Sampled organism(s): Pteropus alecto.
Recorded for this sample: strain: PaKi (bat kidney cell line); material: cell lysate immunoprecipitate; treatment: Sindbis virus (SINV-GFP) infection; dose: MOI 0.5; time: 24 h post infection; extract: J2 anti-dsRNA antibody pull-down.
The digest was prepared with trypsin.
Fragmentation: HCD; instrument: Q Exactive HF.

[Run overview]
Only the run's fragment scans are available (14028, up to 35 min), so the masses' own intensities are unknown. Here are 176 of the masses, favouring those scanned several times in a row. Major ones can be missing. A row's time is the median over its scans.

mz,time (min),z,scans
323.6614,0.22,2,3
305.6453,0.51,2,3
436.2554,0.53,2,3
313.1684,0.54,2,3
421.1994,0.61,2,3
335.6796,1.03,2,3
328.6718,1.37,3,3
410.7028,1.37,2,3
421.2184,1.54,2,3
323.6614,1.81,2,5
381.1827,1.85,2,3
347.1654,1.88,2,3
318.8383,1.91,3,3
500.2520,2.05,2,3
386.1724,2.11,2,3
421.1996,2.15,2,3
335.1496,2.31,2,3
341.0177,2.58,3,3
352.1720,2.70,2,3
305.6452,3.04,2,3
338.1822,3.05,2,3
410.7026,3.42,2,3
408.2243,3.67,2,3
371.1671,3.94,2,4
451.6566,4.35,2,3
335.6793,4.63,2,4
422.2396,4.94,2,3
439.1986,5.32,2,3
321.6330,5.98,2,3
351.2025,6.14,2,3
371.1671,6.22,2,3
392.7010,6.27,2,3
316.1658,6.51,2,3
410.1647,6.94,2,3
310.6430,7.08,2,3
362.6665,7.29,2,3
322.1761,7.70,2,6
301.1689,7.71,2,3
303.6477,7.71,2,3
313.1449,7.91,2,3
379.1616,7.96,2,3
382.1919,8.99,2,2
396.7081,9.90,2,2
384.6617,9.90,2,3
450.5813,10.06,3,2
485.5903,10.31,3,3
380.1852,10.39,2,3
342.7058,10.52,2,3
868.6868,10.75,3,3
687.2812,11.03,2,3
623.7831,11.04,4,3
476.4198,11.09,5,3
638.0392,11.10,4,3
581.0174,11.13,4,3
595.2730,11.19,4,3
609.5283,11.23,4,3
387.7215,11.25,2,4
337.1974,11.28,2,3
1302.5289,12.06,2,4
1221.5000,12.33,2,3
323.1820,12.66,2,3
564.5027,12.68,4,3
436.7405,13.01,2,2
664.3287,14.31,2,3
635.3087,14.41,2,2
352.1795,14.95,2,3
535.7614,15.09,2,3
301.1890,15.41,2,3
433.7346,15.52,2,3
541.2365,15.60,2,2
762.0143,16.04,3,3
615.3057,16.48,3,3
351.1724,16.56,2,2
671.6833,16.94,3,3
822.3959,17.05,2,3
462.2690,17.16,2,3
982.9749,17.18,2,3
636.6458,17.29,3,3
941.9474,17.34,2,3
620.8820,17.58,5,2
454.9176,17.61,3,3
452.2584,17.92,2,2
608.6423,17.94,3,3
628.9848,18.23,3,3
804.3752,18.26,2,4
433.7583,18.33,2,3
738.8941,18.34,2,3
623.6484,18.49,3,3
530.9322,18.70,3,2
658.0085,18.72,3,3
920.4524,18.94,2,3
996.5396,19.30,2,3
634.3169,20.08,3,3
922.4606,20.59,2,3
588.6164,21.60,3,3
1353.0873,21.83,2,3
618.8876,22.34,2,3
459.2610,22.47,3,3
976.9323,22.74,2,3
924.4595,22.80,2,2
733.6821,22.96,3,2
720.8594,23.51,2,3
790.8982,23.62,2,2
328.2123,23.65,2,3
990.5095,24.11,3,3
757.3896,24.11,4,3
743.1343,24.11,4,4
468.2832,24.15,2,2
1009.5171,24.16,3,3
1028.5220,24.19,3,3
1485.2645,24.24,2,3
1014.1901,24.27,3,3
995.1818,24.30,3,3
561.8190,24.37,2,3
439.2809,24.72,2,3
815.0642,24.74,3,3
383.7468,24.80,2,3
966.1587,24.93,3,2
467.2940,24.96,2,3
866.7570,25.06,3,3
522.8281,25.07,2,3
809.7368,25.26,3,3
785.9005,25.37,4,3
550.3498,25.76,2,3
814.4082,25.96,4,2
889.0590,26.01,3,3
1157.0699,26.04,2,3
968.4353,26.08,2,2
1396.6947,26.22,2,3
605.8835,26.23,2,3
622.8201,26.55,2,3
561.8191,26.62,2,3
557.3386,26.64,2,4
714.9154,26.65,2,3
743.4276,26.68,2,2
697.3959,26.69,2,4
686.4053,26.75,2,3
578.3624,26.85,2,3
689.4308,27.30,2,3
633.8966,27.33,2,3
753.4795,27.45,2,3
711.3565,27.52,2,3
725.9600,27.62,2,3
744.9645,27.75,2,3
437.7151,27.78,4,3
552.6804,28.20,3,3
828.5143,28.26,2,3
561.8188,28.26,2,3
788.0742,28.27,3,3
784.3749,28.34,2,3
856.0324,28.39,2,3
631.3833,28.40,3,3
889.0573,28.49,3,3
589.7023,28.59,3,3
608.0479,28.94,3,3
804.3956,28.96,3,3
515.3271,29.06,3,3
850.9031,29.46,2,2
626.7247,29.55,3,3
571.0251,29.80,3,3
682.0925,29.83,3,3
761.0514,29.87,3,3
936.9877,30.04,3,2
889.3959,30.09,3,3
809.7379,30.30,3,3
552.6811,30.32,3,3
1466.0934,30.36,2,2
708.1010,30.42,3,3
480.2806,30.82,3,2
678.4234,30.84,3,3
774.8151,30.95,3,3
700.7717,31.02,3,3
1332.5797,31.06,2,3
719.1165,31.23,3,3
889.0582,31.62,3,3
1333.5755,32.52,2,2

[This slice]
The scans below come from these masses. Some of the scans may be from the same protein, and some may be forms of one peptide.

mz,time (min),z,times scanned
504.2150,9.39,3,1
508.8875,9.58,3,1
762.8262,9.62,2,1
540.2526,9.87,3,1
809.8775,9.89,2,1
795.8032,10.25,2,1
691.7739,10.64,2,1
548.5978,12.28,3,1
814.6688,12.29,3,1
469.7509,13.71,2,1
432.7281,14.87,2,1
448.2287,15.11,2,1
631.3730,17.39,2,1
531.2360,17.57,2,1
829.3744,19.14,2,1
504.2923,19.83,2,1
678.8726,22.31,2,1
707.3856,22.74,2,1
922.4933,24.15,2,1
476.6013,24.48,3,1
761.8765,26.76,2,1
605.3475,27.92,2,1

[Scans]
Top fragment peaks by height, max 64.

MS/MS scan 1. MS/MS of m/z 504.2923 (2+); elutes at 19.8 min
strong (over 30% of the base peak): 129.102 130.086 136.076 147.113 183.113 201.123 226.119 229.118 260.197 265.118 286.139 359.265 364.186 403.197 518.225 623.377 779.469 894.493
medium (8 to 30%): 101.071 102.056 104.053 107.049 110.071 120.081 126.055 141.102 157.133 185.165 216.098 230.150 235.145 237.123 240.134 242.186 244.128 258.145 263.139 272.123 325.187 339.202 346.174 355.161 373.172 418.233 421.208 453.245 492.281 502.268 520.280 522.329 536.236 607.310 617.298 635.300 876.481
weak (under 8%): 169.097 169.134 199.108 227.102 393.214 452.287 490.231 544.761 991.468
Top hit: IDGVTYVIK
Match confidence: 99%
Source protein: Interferon-induced, double-stranded RNA-activated protein kinase (PKR, R9RIQ6)
Identified fragments:
m/z 129.102: y1-H2O
m/z 130.086: y1-NH3
m/z 136.076: immonium Y
m/z 147.113: y1
m/z 201.123: a2
m/z 229.118: b2
m/z 235.145: int(YV-CO)
m/z 237.123: int(TY-CO)
m/z 242.186: y2-H2O
m/z 258.145: a3
m/z 260.197: y2
m/z 263.139: int(YV)
m/z 265.118: int(TY)
m/z 272.123: int(DGV)
m/z 286.139: b3
m/z 346.174: int(VTY-H2O)
m/z 359.265: y3
m/z 364.186: int(VTY)
m/z 373.172: int(DGVT)
m/z 421.208: int(GVTY)
m/z 522.329: y4
m/z 623.377: y5
m/z 779.469: y7
m/z 876.481: y8-H2O
m/z 894.493: y8

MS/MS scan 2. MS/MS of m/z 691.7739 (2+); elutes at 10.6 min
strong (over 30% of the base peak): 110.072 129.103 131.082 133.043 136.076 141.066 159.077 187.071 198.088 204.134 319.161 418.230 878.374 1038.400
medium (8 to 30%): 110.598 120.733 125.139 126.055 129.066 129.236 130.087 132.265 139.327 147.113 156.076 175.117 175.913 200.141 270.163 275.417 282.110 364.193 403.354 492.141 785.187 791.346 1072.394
Top hit: GTGEC(+57.02)SDEEVDGK
Match confidence: 99%
Source protein: Myosin-9 (PAL_GLEAN10015410, L5KG11)
Identified fragments:
m/z 129.103: y1-H2O
m/z 130.087: y1-NH3
m/z 131.082: a2
m/z 133.043: immonium C(cam)
m/z 141.066: b2-H2O
m/z 147.113: y1
m/z 159.077: b2
m/z 187.071: int(GE)
m/z 198.088: b3-H2O
m/z 204.134: y2
m/z 319.161: y3
m/z 418.230: y4
m/z 492.141: int(EC(+57.02)SD)
m/z 791.346: y7
m/z 878.374: y8
m/z 1038.400: y9

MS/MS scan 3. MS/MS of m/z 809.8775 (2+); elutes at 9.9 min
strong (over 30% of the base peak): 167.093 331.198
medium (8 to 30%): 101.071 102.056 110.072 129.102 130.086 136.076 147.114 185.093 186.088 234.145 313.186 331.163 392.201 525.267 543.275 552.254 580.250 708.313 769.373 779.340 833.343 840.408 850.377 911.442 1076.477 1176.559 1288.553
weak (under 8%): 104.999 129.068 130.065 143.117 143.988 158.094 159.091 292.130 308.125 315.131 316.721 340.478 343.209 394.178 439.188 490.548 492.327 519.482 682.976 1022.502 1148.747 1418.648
Top hit: NAEQHQAAPEPDPSK
Match confidence: 99%
Source protein: YLP motif-containing protein 1 (PAL_GLEAN10020653, L5JQL6)
Identified fragments:
m/z 101.071: immonium Q
m/z 102.056: immonium E
m/z 110.072: immonium H
m/z 129.102: y1-H2O
m/z 130.086: y1-NH3
m/z 147.114: y1
m/z 158.094: a2
m/z 185.093: int(PS)
m/z 186.088: b2
m/z 234.145: y2
m/z 313.186: y3-H2O
m/z 315.131: b3
m/z 331.198: y3
m/z 525.267: y5-H2O
m/z 543.275: y5
m/z 552.254: a5
m/z 580.250: b5
m/z 708.313: b6
m/z 769.373: y7
m/z 779.340: b7
m/z 833.343: b8-NH3
m/z 840.408: y8
m/z 850.377: b8
m/z 911.442: y9
m/z 1076.477: b10
m/z 1176.559: y11
m/z 1288.553: b12

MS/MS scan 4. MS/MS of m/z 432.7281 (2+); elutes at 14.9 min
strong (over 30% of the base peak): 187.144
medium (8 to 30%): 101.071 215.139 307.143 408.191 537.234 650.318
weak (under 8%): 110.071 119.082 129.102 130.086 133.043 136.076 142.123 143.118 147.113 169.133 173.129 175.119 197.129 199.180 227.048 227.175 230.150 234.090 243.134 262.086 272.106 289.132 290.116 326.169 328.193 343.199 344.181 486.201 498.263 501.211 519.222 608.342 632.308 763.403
Top hit: TLLETC(+57.02)K
Match confidence: 99%
Source protein: Interferon-induced, double-stranded RNA-activated protein kinase (PKR, R9RIQ6)
Identified fragments:
m/z 129.102: y1-H2O
m/z 130.086: y1-NH3
m/z 133.043: immonium C(cam)
m/z 147.113: y1
m/z 187.144: a2
m/z 197.129: b2-H2O
m/z 199.180: int(LL-CO)
m/z 215.139: b2
m/z 227.175: int(LL)
m/z 234.090: int(TC(+57.02)-CO)
m/z 243.134: int(LE)
m/z 262.086: int(TC(+57.02))
m/z 289.132: y2-H2O
m/z 290.116: y2-NH3
m/z 307.143: y2
m/z 326.169: int(LET-H2O)
m/z 344.181: int(LET)
m/z 408.191: y3
m/z 519.222: y4-H2O
m/z 537.234: y4
m/z 632.308: y5-H2O
m/z 650.318: y5
m/z 763.403: y6

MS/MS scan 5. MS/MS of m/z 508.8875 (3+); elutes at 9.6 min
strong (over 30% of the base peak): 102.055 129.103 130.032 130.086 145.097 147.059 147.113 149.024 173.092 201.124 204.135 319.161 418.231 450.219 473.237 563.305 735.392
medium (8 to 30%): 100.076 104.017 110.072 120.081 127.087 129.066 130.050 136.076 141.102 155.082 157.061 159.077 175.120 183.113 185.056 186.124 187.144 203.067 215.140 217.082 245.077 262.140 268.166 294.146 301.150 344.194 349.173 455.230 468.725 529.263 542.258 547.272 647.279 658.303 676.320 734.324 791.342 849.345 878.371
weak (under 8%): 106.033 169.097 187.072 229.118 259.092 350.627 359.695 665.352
Against scan 2, this peptide measures about 142.11 Da heavier. Recurring here: scan 2's y1, y2, y3, y4, y7 and y8.
Top hit: KGTGEC(+71.04)SDEEVDGK
Match confidence: 90%
Source protein: Myosin-9 (PAL_GLEAN10015410, L5KG11)
Identified fragments:
m/z 102.055: immonium E
m/z 129.103: y1-H2O
m/z 130.086: y1-NH3
m/z 147.113: y1
m/z 169.097: b2-NH3
m/z 186.124: b2
m/z 204.135: y2
m/z 301.150: y3-H2O
m/z 319.161: y3
m/z 344.194: b4
m/z 418.231: y4
m/z 455.230: b5-H2O
m/z 473.237: b5
m/z 529.263: y5-H2O
m/z 547.272: y5
m/z 647.279: b6
m/z 658.303: y6-H2O
m/z 676.320: y6
m/z 791.342: y7
m/z 849.345: b8
m/z 878.371: y8

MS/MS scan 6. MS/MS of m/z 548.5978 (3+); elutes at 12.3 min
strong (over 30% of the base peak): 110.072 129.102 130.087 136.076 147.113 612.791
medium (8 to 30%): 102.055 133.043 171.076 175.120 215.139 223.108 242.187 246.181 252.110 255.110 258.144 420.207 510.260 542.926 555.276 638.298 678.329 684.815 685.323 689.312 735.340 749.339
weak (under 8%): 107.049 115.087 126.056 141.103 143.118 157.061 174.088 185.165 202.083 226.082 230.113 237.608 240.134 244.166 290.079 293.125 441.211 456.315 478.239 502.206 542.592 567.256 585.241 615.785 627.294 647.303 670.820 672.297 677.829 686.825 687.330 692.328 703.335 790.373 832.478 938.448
Top hit: DRGPFRPEPGDSGEK
Match confidence: 90%
Source protein: YLP motif-containing protein 1 (PAL_GLEAN10020653, L5JQL6)
Identified fragments:
m/z 102.055: immonium E
m/z 129.102: y1-H2O
m/z 130.087: y1-NH3
m/z 147.113: y1
m/z 255.110: b2-NH3
m/z 258.144: y2-H2O
m/z 420.207: y4
m/z 478.239: b8++
m/z 542.592: precursor-H2O+++
m/z 542.926: precursor-NH3+++
m/z 555.276: b10++
m/z 612.791: b11++
m/z 647.303: b12-H2O++
m/z 677.829: y13-H2O++
m/z 678.329: y13-H2O++ isotope
m/z 684.815: b13++
m/z 685.323: b13++ isotope
m/z 686.825: y13++
m/z 687.330: y13++ isotope
m/z 689.312: y7
m/z 749.339: b14++
m/z 938.448: b8-NH3

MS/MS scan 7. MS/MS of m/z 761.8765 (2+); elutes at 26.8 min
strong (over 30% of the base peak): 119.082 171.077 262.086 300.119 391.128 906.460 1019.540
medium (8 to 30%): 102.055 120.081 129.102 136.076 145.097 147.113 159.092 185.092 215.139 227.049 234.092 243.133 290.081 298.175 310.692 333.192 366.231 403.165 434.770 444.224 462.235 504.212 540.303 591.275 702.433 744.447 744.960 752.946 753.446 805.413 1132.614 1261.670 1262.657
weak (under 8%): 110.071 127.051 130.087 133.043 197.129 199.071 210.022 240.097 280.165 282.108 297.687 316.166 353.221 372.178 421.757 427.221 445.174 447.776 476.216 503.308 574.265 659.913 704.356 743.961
Top hit: TC(+57.02)EILTTLEEWK
Match confidence: 99%
Source protein: Interferon-induced, double-stranded RNA-activated protein kinase (PKR, R9RIQ6)
Identified fragments:
m/z 102.055: immonium E
m/z 129.102: y1-H2O
m/z 130.087: y1-NH3
m/z 133.043: immonium C(cam)
m/z 147.113: y1
m/z 159.092: immonium W
m/z 197.129: int(LT-H2O)
m/z 215.139: int(LT)
m/z 234.092: a2
m/z 243.133: int(EI)
m/z 262.086: b2
m/z 290.081: int(C(+57.02)E)
m/z 316.166: y2-NH3
m/z 333.192: y2
m/z 372.178: int(LEE)
m/z 391.128: b3
m/z 403.165: int(C(+57.02)EI)
m/z 444.224: y3-H2O
m/z 445.174: int(EEW)
m/z 462.235: y3
m/z 476.216: a4
m/z 504.212: b4
m/z 591.275: y4
m/z 704.356: y5
m/z 805.413: y6
m/z 906.460: y7
m/z 1019.540: y8
m/z 1261.670: y10

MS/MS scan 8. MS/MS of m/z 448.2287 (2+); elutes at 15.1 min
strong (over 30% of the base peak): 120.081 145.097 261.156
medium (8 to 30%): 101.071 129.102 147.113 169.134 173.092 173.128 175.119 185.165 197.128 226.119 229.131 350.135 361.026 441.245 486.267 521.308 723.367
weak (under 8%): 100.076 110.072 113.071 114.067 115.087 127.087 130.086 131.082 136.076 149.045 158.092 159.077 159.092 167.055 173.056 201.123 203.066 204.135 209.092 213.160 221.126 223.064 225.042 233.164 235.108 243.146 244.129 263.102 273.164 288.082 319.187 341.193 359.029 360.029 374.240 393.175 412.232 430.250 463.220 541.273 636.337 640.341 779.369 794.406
Top hit: TASDFINK
Match confidence: 99%
Source protein: Gelsolin (PAL_GLEAN10009800, L5K9J1)
Identified fragments:
m/z 120.081: immonium F
m/z 129.102: y1-H2O
m/z 130.086: y1-NH3
m/z 131.082: int(AS-CO)
m/z 145.097: a2
m/z 147.113: y1
m/z 159.077: int(AS)
m/z 173.092: b2
m/z 203.066: int(SD)
m/z 235.108: int(DF-CO)
m/z 243.146: y2-H2O
m/z 244.129: y2-NH3
m/z 261.156: y2
m/z 263.102: int(DF)
m/z 350.135: int(SDF)
m/z 374.240: y3
m/z 463.220: int(SDFI)
m/z 521.308: y4
m/z 636.337: y5
m/z 723.367: y6
m/z 794.406: y7

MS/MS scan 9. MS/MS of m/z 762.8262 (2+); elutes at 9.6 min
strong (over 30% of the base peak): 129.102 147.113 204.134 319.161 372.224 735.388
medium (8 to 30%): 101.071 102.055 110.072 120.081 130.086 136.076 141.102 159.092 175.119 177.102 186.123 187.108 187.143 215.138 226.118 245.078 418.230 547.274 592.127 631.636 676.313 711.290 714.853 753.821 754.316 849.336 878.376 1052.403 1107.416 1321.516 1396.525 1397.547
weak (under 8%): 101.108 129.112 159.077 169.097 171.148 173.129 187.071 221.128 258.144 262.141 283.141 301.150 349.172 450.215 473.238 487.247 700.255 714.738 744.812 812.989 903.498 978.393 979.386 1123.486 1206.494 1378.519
Same neutral mass as scan 5, in a different charge state and at about the same time. Recurring here: that scan's b8, y1, y2, y3, y4, y5, y6 and y8.
Top hit: KGTGEC(+71.04)SDEEVDGK
Match confidence: 90%
Source protein: Myosin-9 (PAL_GLEAN10015410, L5KG11)
Identified fragments:
m/z 101.108: a1
m/z 102.055: immonium E
m/z 129.102: y1-H2O
m/z 130.086: y1-NH3
m/z 147.113: y1
m/z 159.077: int(GT)
m/z 169.097: b2-NH3
m/z 186.123: b2
m/z 187.071: int(GE)
m/z 187.108: y2-NH3
m/z 204.134: y2
m/z 245.078: int(DE)
m/z 301.150: y3-H2O
m/z 319.161: y3
m/z 418.230: y4
m/z 473.238: b5
m/z 547.274: y5
m/z 676.313: y6
m/z 753.821: precursor-H2O++
m/z 754.316: precursor-NH3++
m/z 849.336: b8
m/z 878.376: y8
m/z 978.393: b9
m/z 1052.403: y9
m/z 1107.416: b10
m/z 1206.494: b11
m/z 1321.516: b12
m/z 1378.519: b13

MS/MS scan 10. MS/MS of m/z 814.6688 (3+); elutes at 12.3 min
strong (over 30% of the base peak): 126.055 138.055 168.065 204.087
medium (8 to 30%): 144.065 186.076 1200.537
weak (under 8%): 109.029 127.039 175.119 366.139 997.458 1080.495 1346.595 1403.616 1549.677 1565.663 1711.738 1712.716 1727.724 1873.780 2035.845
Top hit: unidentified

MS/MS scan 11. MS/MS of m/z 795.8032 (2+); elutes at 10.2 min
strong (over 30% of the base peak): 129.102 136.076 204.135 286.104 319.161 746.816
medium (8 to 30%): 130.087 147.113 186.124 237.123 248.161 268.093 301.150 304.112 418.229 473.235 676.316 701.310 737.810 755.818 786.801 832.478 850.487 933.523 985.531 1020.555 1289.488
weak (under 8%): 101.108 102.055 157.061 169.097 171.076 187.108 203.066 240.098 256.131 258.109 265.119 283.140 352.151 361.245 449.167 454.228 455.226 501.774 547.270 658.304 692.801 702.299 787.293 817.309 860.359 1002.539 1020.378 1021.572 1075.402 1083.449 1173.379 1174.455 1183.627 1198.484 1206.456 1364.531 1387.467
Against scan 5, the neutral mass is about 65.95 Da heavier. Shared peaks include scan 5's b2, b5, y1, y2, y3, y4, y5 and y6.
Top hit: KGTGEC(+57.02)S(+79.97)DEEVDGK
Match confidence: 98%
Source protein: Myosin-9 (PAL_GLEAN10015410, L5KG11)
Identified fragments:
m/z 101.108: a1
m/z 102.055: immonium E
m/z 129.102: y1-H2O
m/z 130.087: y1-NH3
m/z 147.113: y1
m/z 169.097: b2-NH3
m/z 186.124: b2
m/z 187.108: y2-NH3
m/z 204.135: y2
m/z 301.150: y3-H2O
m/z 319.161: y3
m/z 418.229: y4
m/z 455.226: b5-H2O
m/z 473.235: b5
m/z 547.270: y5
m/z 658.304: y6-H2O
m/z 676.316: y6
m/z 746.816: precursor-H3PO4++
m/z 786.801: precursor-H2O++
m/z 787.293: precursor-NH3++
m/z 817.309: b8-H3PO4
m/z 860.359: y8-H3PO4
m/z 1075.402: b10-H3PO4
m/z 1173.379: b10
m/z 1206.456: y11-H3PO4
m/z 1289.488: b12-H3PO4
m/z 1364.531: y13-H3PO4
m/z 1387.467: b12

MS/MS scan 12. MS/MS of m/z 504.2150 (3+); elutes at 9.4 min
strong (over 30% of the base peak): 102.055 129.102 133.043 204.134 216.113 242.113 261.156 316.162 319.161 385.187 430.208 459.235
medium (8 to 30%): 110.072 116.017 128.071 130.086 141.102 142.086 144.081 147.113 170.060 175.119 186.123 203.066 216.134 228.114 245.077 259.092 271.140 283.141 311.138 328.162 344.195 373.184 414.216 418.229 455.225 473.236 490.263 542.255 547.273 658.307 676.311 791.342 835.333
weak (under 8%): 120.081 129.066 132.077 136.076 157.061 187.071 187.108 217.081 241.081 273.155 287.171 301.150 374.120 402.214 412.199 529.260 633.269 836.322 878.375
Against scan 9, this peptide measures about 14.01 Da lighter. Recurring here: that scan's b5, y1, y2, y3, y4, y5, y6 and y8. Moved by the same mass: that scan's b8 to 835.333.
Top hit: KGTGEC(+57.02)SDEEVDGK
Match confidence: 99%
Source protein: Myosin-9 (PAL_GLEAN10015410, L5KG11)
Identified fragments:
m/z 102.055: immonium E
m/z 129.102: y1-H2O
m/z 130.086: y1-NH3
m/z 133.043: immonium C(cam)
m/z 147.113: y1
m/z 186.123: b2
m/z 187.108: y2-NH3
m/z 204.134: y2
m/z 228.114: b5-H2O++
m/z 287.171: b3
m/z 301.150: y3-H2O
m/z 319.161: y3
m/z 344.195: b4
m/z 374.120: int(DEE)
m/z 418.229: y4
m/z 455.225: b5-H2O
m/z 473.236: b5
m/z 529.260: y5-H2O
m/z 547.273: y5
m/z 633.269: b6
m/z 658.307: y6-H2O
m/z 676.311: y6
m/z 791.342: y7
m/z 835.333: b8
m/z 878.375: y8

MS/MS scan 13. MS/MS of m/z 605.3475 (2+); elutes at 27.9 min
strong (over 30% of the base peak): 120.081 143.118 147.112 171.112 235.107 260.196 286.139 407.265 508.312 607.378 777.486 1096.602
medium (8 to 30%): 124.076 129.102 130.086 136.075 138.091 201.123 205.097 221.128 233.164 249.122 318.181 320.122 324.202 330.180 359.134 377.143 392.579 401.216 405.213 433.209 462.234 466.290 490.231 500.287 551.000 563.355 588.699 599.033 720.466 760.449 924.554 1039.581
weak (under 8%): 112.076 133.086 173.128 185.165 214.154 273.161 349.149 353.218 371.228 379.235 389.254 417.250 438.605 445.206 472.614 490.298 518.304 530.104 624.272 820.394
Top hit: IGDFGLVTFLK
Match confidence: 99%
Source protein: Interferon-induced, double-stranded RNA-activated protein kinase (PKR, R9RIQ6)
Identified fragments:
m/z 120.081: immonium F
m/z 129.102: y1-H2O
m/z 130.086: y1-NH3
m/z 143.118: a2
m/z 147.112: y1
m/z 171.112: b2
m/z 173.128: int(VT-CO)
m/z 201.123: int(VT)
m/z 205.097: int(FG)
m/z 221.128: int(TF-CO)
m/z 249.122: int(TF)
m/z 260.196: y2
m/z 286.139: b3
m/z 318.181: int(FGL)
m/z 320.122: int(GDF)
m/z 371.228: int(GLVT)
m/z 377.143: int(GDFG)
m/z 389.254: y3-H2O
m/z 405.213: a4
m/z 407.265: y3
m/z 417.250: int(FGLV)
m/z 433.209: b4
m/z 462.234: a5
m/z 490.231: b5
m/z 490.298: y4-H2O
m/z 508.312: y4
m/z 607.378: y5
m/z 720.466: y6
m/z 777.486: y7
m/z 924.554: y8
m/z 1039.581: y9
m/z 1096.602: y10

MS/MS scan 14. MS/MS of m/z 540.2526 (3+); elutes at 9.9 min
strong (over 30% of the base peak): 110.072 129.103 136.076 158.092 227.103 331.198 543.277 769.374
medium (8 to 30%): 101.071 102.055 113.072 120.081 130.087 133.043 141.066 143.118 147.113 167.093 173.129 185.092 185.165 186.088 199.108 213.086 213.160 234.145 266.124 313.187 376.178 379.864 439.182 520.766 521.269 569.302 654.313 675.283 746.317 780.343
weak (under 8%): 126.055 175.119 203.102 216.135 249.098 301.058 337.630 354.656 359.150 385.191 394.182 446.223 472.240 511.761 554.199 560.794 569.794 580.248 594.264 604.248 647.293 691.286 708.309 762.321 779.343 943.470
Same neutral mass as scan 3, at another charge and at about the same time. Shared peaks include that scan's b5, b6, b7, y1, y2, y3, y5 and y7.
Top hit: NAEQHQAAPEPDPSK
Match confidence: 99%
Source protein: YLP motif-containing protein 1 (PAL_GLEAN10020653, L5JQL6)
Identified fragments:
m/z 101.071: immonium Q
m/z 102.055: immonium E
m/z 110.072: immonium H
m/z 129.103: y1-H2O
m/z 130.087: y1-NH3
m/z 147.113: y1
m/z 158.092: a2
m/z 185.092: int(PS)
m/z 186.088: b2
m/z 199.108: int(PE-CO)
m/z 213.086: int(PD)
m/z 216.135: y2-H2O
m/z 227.103: int(PE)
m/z 234.145: y2
m/z 266.124: int(QH)
m/z 313.187: y3-H2O
m/z 331.198: y3
m/z 354.656: b6++
m/z 385.191: y7++
m/z 394.182: int(QHQ)
m/z 439.182: int(PEPD)
m/z 446.223: y4
m/z 543.277: y5
m/z 580.248: b5
m/z 654.313: y6-H2O
m/z 691.286: b6-NH3
m/z 708.309: b6
m/z 762.321: b7-NH3
m/z 769.374: y7
m/z 779.343: b7

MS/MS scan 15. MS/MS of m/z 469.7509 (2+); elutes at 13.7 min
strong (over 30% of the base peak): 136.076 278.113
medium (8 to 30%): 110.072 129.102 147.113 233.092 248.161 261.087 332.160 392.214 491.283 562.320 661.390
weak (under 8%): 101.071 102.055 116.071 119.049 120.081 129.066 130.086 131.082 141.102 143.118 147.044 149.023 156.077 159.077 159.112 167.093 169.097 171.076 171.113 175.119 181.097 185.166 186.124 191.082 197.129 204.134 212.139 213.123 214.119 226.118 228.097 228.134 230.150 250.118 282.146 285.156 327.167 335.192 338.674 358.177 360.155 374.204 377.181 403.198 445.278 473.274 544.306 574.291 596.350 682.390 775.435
Top hit: YNVAVGSTK
Match confidence: 99%
Source protein: Interferon-induced, double-stranded RNA-activated protein kinase (PKR, R9RIQ6)
Identified fragments:
m/z 129.102: y1-H2O
m/z 130.086: y1-NH3
m/z 136.076: immonium Y
m/z 143.118: int(VA-CO)
m/z 147.113: y1
m/z 171.113: int(VA)
m/z 186.124: int(NV-CO)
m/z 214.119: int(NV)
m/z 228.134: int(AVG)
m/z 230.150: y2-H2O
m/z 248.161: y2
m/z 250.118: a2
m/z 261.087: b2-NH3
m/z 278.113: b2
m/z 285.156: int(NVA)
m/z 335.192: y3
m/z 360.155: b3-NH3
m/z 374.204: y4-H2O
m/z 377.181: b3
m/z 392.214: y4
m/z 473.274: y5-H2O
m/z 491.283: y5
m/z 544.306: y6-H2O
m/z 562.320: y6
m/z 661.390: y7
m/z 775.435: y8

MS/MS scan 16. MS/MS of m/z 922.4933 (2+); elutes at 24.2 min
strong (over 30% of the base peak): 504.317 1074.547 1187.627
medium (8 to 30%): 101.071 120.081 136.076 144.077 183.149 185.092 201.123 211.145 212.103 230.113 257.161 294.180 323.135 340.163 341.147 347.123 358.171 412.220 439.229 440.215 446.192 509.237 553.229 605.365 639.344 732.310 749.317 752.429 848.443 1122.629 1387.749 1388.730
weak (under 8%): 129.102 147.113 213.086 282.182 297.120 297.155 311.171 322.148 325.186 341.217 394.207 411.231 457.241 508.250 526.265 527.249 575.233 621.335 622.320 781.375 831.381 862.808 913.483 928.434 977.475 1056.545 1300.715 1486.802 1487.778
Top hit: QTQVSILPEGGETPLFK
Match confidence: 99%
Source protein: Gelsolin (PAL_GLEAN10009800, L5K9J1)
Identified fragments:
m/z 101.071: a1
m/z 120.081: immonium F
m/z 129.102: y1-H2O
m/z 147.113: y1
m/z 183.149: int(LP-CO)
m/z 201.123: int(SI)
m/z 211.145: int(LP)
m/z 212.103: b2-H2O
m/z 213.086: b2-NH3
m/z 230.113: b2
m/z 294.180: y2
m/z 340.163: b3-H2O
m/z 341.147: b3-NH3
m/z 358.171: b3
m/z 439.229: b4-H2O
m/z 440.215: b4-NH3
m/z 457.241: b4
m/z 504.317: y4
m/z 526.265: b5-H2O
m/z 527.249: b5-NH3
m/z 605.365: y5
m/z 639.344: b6-H2O
m/z 752.429: b7-H2O
m/z 848.443: y8
m/z 913.483: precursor-H2O++
m/z 1074.547: y10
m/z 1187.627: y11
m/z 1300.715: y12
m/z 1387.749: y13
m/z 1486.802: y14

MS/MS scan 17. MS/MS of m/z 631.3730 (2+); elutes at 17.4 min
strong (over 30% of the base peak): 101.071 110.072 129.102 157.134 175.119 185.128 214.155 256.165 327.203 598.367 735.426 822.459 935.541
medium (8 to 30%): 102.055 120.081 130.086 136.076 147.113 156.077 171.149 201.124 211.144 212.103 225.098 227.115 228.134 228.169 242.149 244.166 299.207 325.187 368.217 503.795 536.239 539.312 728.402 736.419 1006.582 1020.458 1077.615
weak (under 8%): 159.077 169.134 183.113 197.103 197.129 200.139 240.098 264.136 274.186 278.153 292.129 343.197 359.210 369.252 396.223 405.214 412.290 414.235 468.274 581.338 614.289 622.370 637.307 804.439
Top hit: ALAALSHPNIVR
Match confidence: 99%
Source protein: Interferon-induced, double-stranded RNA-activated protein kinase (PKR, R9RIQ6)
Identified fragments:
m/z 110.072: immonium H
m/z 157.134: a2
m/z 175.119: y1
m/z 183.113: int(LS-H2O)
m/z 185.128: b2
m/z 197.103: int(SH-CO)
m/z 200.139: int(NI-CO)
m/z 201.124: int(LS)
m/z 212.103: int(PN)
m/z 225.098: int(SH)
m/z 228.134: int(NI)
m/z 228.169: a3
m/z 256.165: b3
m/z 274.186: y2
m/z 299.207: a4
m/z 325.187: int(PNI)
m/z 327.203: b4
m/z 343.197: int(AALS)
m/z 368.217: y6++
m/z 369.252: int(LAAL)
m/z 468.274: y8++
m/z 503.795: y9++
m/z 539.312: y10++
m/z 581.338: y5-NH3
m/z 598.367: y5
m/z 622.370: precursor-H2O++
m/z 735.426: y6
m/z 822.459: y7
m/z 935.541: y8
m/z 1006.582: y9
m/z 1077.615: y10

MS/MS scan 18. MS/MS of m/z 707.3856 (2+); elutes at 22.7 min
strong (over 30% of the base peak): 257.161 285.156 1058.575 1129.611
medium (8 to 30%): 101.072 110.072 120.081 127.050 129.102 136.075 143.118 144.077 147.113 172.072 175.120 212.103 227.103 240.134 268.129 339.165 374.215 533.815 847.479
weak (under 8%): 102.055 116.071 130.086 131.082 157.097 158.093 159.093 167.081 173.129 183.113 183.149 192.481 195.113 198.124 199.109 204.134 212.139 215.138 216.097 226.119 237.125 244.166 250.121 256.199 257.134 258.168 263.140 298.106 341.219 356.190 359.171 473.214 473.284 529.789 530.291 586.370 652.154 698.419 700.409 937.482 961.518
Top hit: (+57.02)-NLAPNFNLVGAAR
Match confidence: 70%
Close rivals: another sequence or form, 30%
Source protein: Interferon-induced, double-stranded RNA-activated protein kinase (PKR, R9RIQ6), if the peptide is right
Identified fragments:
m/z 120.081: immonium F
m/z 129.102: int(VG-CO)
m/z 144.077: a1
m/z 157.097: int(VG)
m/z 158.093: y1-NH3
m/z 172.072: b1
m/z 175.120: y1
m/z 212.103: int(PN)
m/z 257.161: a2
m/z 268.129: b2-NH3
m/z 285.156: b2
m/z 339.165: b3-NH3
m/z 341.219: int(LVGA)
m/z 356.190: b3
m/z 359.171: int(PNF)
m/z 374.215: y4
m/z 473.214: int(PNFN)
m/z 473.284: y5
m/z 529.789: y10++
m/z 530.291: y10++ isotope
m/z 586.370: y6
m/z 700.409: y7
m/z 847.479: y8
m/z 961.518: y9
m/z 1058.575: y10
m/z 1129.611: y11

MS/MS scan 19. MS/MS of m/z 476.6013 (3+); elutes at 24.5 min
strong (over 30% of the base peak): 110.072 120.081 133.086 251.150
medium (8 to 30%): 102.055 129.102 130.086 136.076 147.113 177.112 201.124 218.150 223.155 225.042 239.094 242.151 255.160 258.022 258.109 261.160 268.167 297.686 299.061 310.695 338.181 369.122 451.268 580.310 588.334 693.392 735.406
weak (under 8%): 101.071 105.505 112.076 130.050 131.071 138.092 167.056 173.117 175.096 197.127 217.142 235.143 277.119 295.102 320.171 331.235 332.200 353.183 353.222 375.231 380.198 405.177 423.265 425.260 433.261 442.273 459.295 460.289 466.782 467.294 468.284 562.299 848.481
Top hit: HLSLELFEQIAK
Match confidence: 99%
Source protein: Interferon-induced, double-stranded RNA-activated protein kinase (PKR, R9RIQ6)
Identified fragments:
m/z 101.071: immonium Q
m/z 102.055: immonium E
m/z 110.072: immonium H
m/z 120.081: immonium F
m/z 129.102: y1-H2O
m/z 130.086: y1-NH3
m/z 147.113: y1
m/z 201.124: y2-NH3
m/z 218.150: y2
m/z 223.155: a2
m/z 242.151: int(QI)
m/z 251.150: b2
m/z 258.109: int(EQ)
m/z 261.160: int(LF)
m/z 277.119: int(FE)
m/z 320.171: b3-H2O
m/z 331.235: y3
m/z 338.181: b3
m/z 405.177: int(FEQ)
m/z 433.261: b4-H2O
m/z 442.273: y4-NH3
m/z 451.268: b4
m/z 459.295: y4
m/z 562.299: b5-H2O
m/z 580.310: b5
m/z 588.334: y5
m/z 693.392: b6
m/z 735.406: y6
m/z 848.481: y7

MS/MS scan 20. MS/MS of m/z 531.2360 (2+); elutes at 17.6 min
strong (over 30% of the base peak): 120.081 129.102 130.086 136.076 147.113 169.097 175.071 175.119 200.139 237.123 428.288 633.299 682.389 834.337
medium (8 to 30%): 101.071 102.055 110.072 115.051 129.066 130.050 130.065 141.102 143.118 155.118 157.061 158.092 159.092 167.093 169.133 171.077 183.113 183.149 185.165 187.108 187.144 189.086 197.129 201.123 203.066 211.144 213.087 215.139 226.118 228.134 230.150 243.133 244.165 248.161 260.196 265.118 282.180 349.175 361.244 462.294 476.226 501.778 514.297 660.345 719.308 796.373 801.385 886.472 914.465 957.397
Top hit: NLDNEWDR
Match confidence: 90%
Source protein: YLP motif-containing protein 1 (PAL_GLEAN10020653, L5JQL6)
Identified fragments:
m/z 102.055: immonium E
m/z 158.092: y1-NH3
m/z 159.092: immonium W
m/z 175.119: y1
m/z 200.139: a2
m/z 228.134: b2
m/z 476.226: y3
m/z 719.308: y5
m/z 834.337: y6

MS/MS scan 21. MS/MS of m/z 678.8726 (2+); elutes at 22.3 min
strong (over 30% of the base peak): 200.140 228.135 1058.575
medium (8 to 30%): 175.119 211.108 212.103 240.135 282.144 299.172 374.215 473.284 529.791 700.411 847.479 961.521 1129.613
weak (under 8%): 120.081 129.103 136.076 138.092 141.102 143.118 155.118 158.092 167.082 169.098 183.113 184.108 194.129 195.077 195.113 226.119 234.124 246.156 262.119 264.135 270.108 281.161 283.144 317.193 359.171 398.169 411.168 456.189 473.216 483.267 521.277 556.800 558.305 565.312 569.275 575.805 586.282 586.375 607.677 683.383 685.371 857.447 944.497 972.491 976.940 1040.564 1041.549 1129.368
Top hit: NLAPNFNLVGAAR
Match confidence: 99%
Source protein: Interferon-induced, double-stranded RNA-activated protein kinase (PKR, R9RIQ6)
Identified fragments:
m/z 120.081: immonium F
m/z 141.102: int(AP-CO)
m/z 158.092: y1-NH3
m/z 169.098: int(AP)
m/z 175.119: y1
m/z 184.108: int(PN-CO)
m/z 200.140: a2
m/z 211.108: b2-NH3
m/z 212.103: int(PN)
m/z 228.135: b2
m/z 234.124: int(NF-CO)
m/z 246.156: y2
m/z 262.119: int(NF)
m/z 281.161: b3-H2O
m/z 282.144: b3-NH3
m/z 299.172: b3
m/z 317.193: y3
m/z 359.171: int(PNF)
m/z 374.215: y4
m/z 473.216: int(PNFN)
m/z 473.284: y5
m/z 521.277: y10-NH3++
m/z 529.791: y10++
m/z 556.800: y11-NH3++
m/z 565.312: y11++
m/z 683.383: y7-NH3
m/z 685.371: int(PNFNLV)
m/z 700.411: y7
m/z 847.479: y8
m/z 944.497: y9-NH3
m/z 961.521: y9
m/z 1041.549: y10-NH3
m/z 1058.575: y10
m/z 1129.613: y11

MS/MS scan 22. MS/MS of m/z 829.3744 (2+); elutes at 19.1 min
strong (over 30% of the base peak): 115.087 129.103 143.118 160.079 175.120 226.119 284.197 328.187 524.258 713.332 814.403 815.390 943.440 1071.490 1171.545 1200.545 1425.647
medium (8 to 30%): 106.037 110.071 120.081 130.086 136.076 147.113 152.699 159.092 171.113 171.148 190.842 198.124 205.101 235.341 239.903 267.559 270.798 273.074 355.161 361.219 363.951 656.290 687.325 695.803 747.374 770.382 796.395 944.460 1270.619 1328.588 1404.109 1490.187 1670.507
Top hit: MTPQEQQQYWYR
Match confidence: 99%
Source protein: YLP motif-containing protein 1 (PAL_GLEAN10020653, L5JQL6)
Identified fragments:
m/z 136.076: immonium Y
m/z 159.092: immonium W
m/z 175.120: y1
m/z 205.101: a2
m/z 355.161: int(PQE)
m/z 524.258: y3
m/z 656.290: y9-NH3++
m/z 687.325: y4
m/z 713.332: y10++
m/z 815.390: y5
m/z 943.440: y6
m/z 1071.490: y7
m/z 1200.545: y8
m/z 1328.588: y9
m/z 1425.647: y10

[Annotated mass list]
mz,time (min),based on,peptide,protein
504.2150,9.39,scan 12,KGTGEC(+57.02)SDEEVDGK,Myosin-9 (L5KG11)
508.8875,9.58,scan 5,KGTGEC(+71.04)SDEEVDGK,Myosin-9 (L5KG11)
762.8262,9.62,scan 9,KGTGEC(+71.04)SDEEVDGK,Myosin-9 (L5KG11)
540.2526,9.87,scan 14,NAEQHQAAPEPDPSK,YLP motif-containing protein 1 (L5JQL6)
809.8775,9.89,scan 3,NAEQHQAAPEPDPSK,YLP motif-containing protein 1 (L5JQL6)
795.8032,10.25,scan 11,KGTGEC(+57.02)S(+79.97)DEEVDGK,Myosin-9 (L5KG11)
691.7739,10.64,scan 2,GTGEC(+57.02)SDEEVDGK,Myosin-9 (L5KG11)
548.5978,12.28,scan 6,DRGPFRPEPGDSGEK,YLP motif-containing protein 1 (L5JQL6)
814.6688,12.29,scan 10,not assigned,-
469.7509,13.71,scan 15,YNVAVGSTK,PKR
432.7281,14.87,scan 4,TLLETC(+57.02)K,PKR
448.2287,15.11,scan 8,TASDFINK,Gelsolin (L5K9J1)
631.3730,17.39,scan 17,ALAALSHPNIVR,PKR
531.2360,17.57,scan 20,NLDNEWDR,YLP motif-containing protein 1 (L5JQL6)
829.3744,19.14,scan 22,MTPQEQQQYWYR,YLP motif-containing protein 1 (L5JQL6)
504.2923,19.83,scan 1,IDGVTYVIK,PKR
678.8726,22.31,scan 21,NLAPNFNLVGAAR,PKR
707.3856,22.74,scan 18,(+57.02)-NLAPNFNLVGAAR (uncertain),"PKR, if the peptide is right"
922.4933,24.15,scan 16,QTQVSILPEGGETPLFK,Gelsolin (L5K9J1)
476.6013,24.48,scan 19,HLSLELFEQIAK,PKR
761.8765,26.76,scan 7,TC(+57.02)EILTTLEEWK,PKR
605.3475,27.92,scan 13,IGDFGLVTFLK,PKR

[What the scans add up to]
- Scans 1, 4, 7, 13, 15, 17, 19 and 21: 8 peptides of Interferon-induced, double-stranded RNA-activated protein kinase (PKR, R9RIQ6). These scans cover residues 140-148, 243-255, 289-297, 312-323, 377-388, 418-428, 475-481 and 517-528 of its 539 residues. Scan 18 may belong here too.
- Scans 2, 5, 9, 11 and 12: 2 peptides of Myosin-9 (PAL_GLEAN10015410, L5KG11). These scans cover residues 1958-1971 of its 1981 residues.
- Scans 3, 6, 14, 20 and 22: 4 peptides of YLP motif-containing protein 1 (PAL_GLEAN10020653, L5JQL6). These scans cover residues 223-249, 1068-1082 and 1206-1213 of its 2050 residues.
- Scans 8 and 16: 2 peptides of Gelsolin (PAL_GLEAN10009800, L5K9J1). These scans cover residues 361-368 and 374-390 of its 793 residues.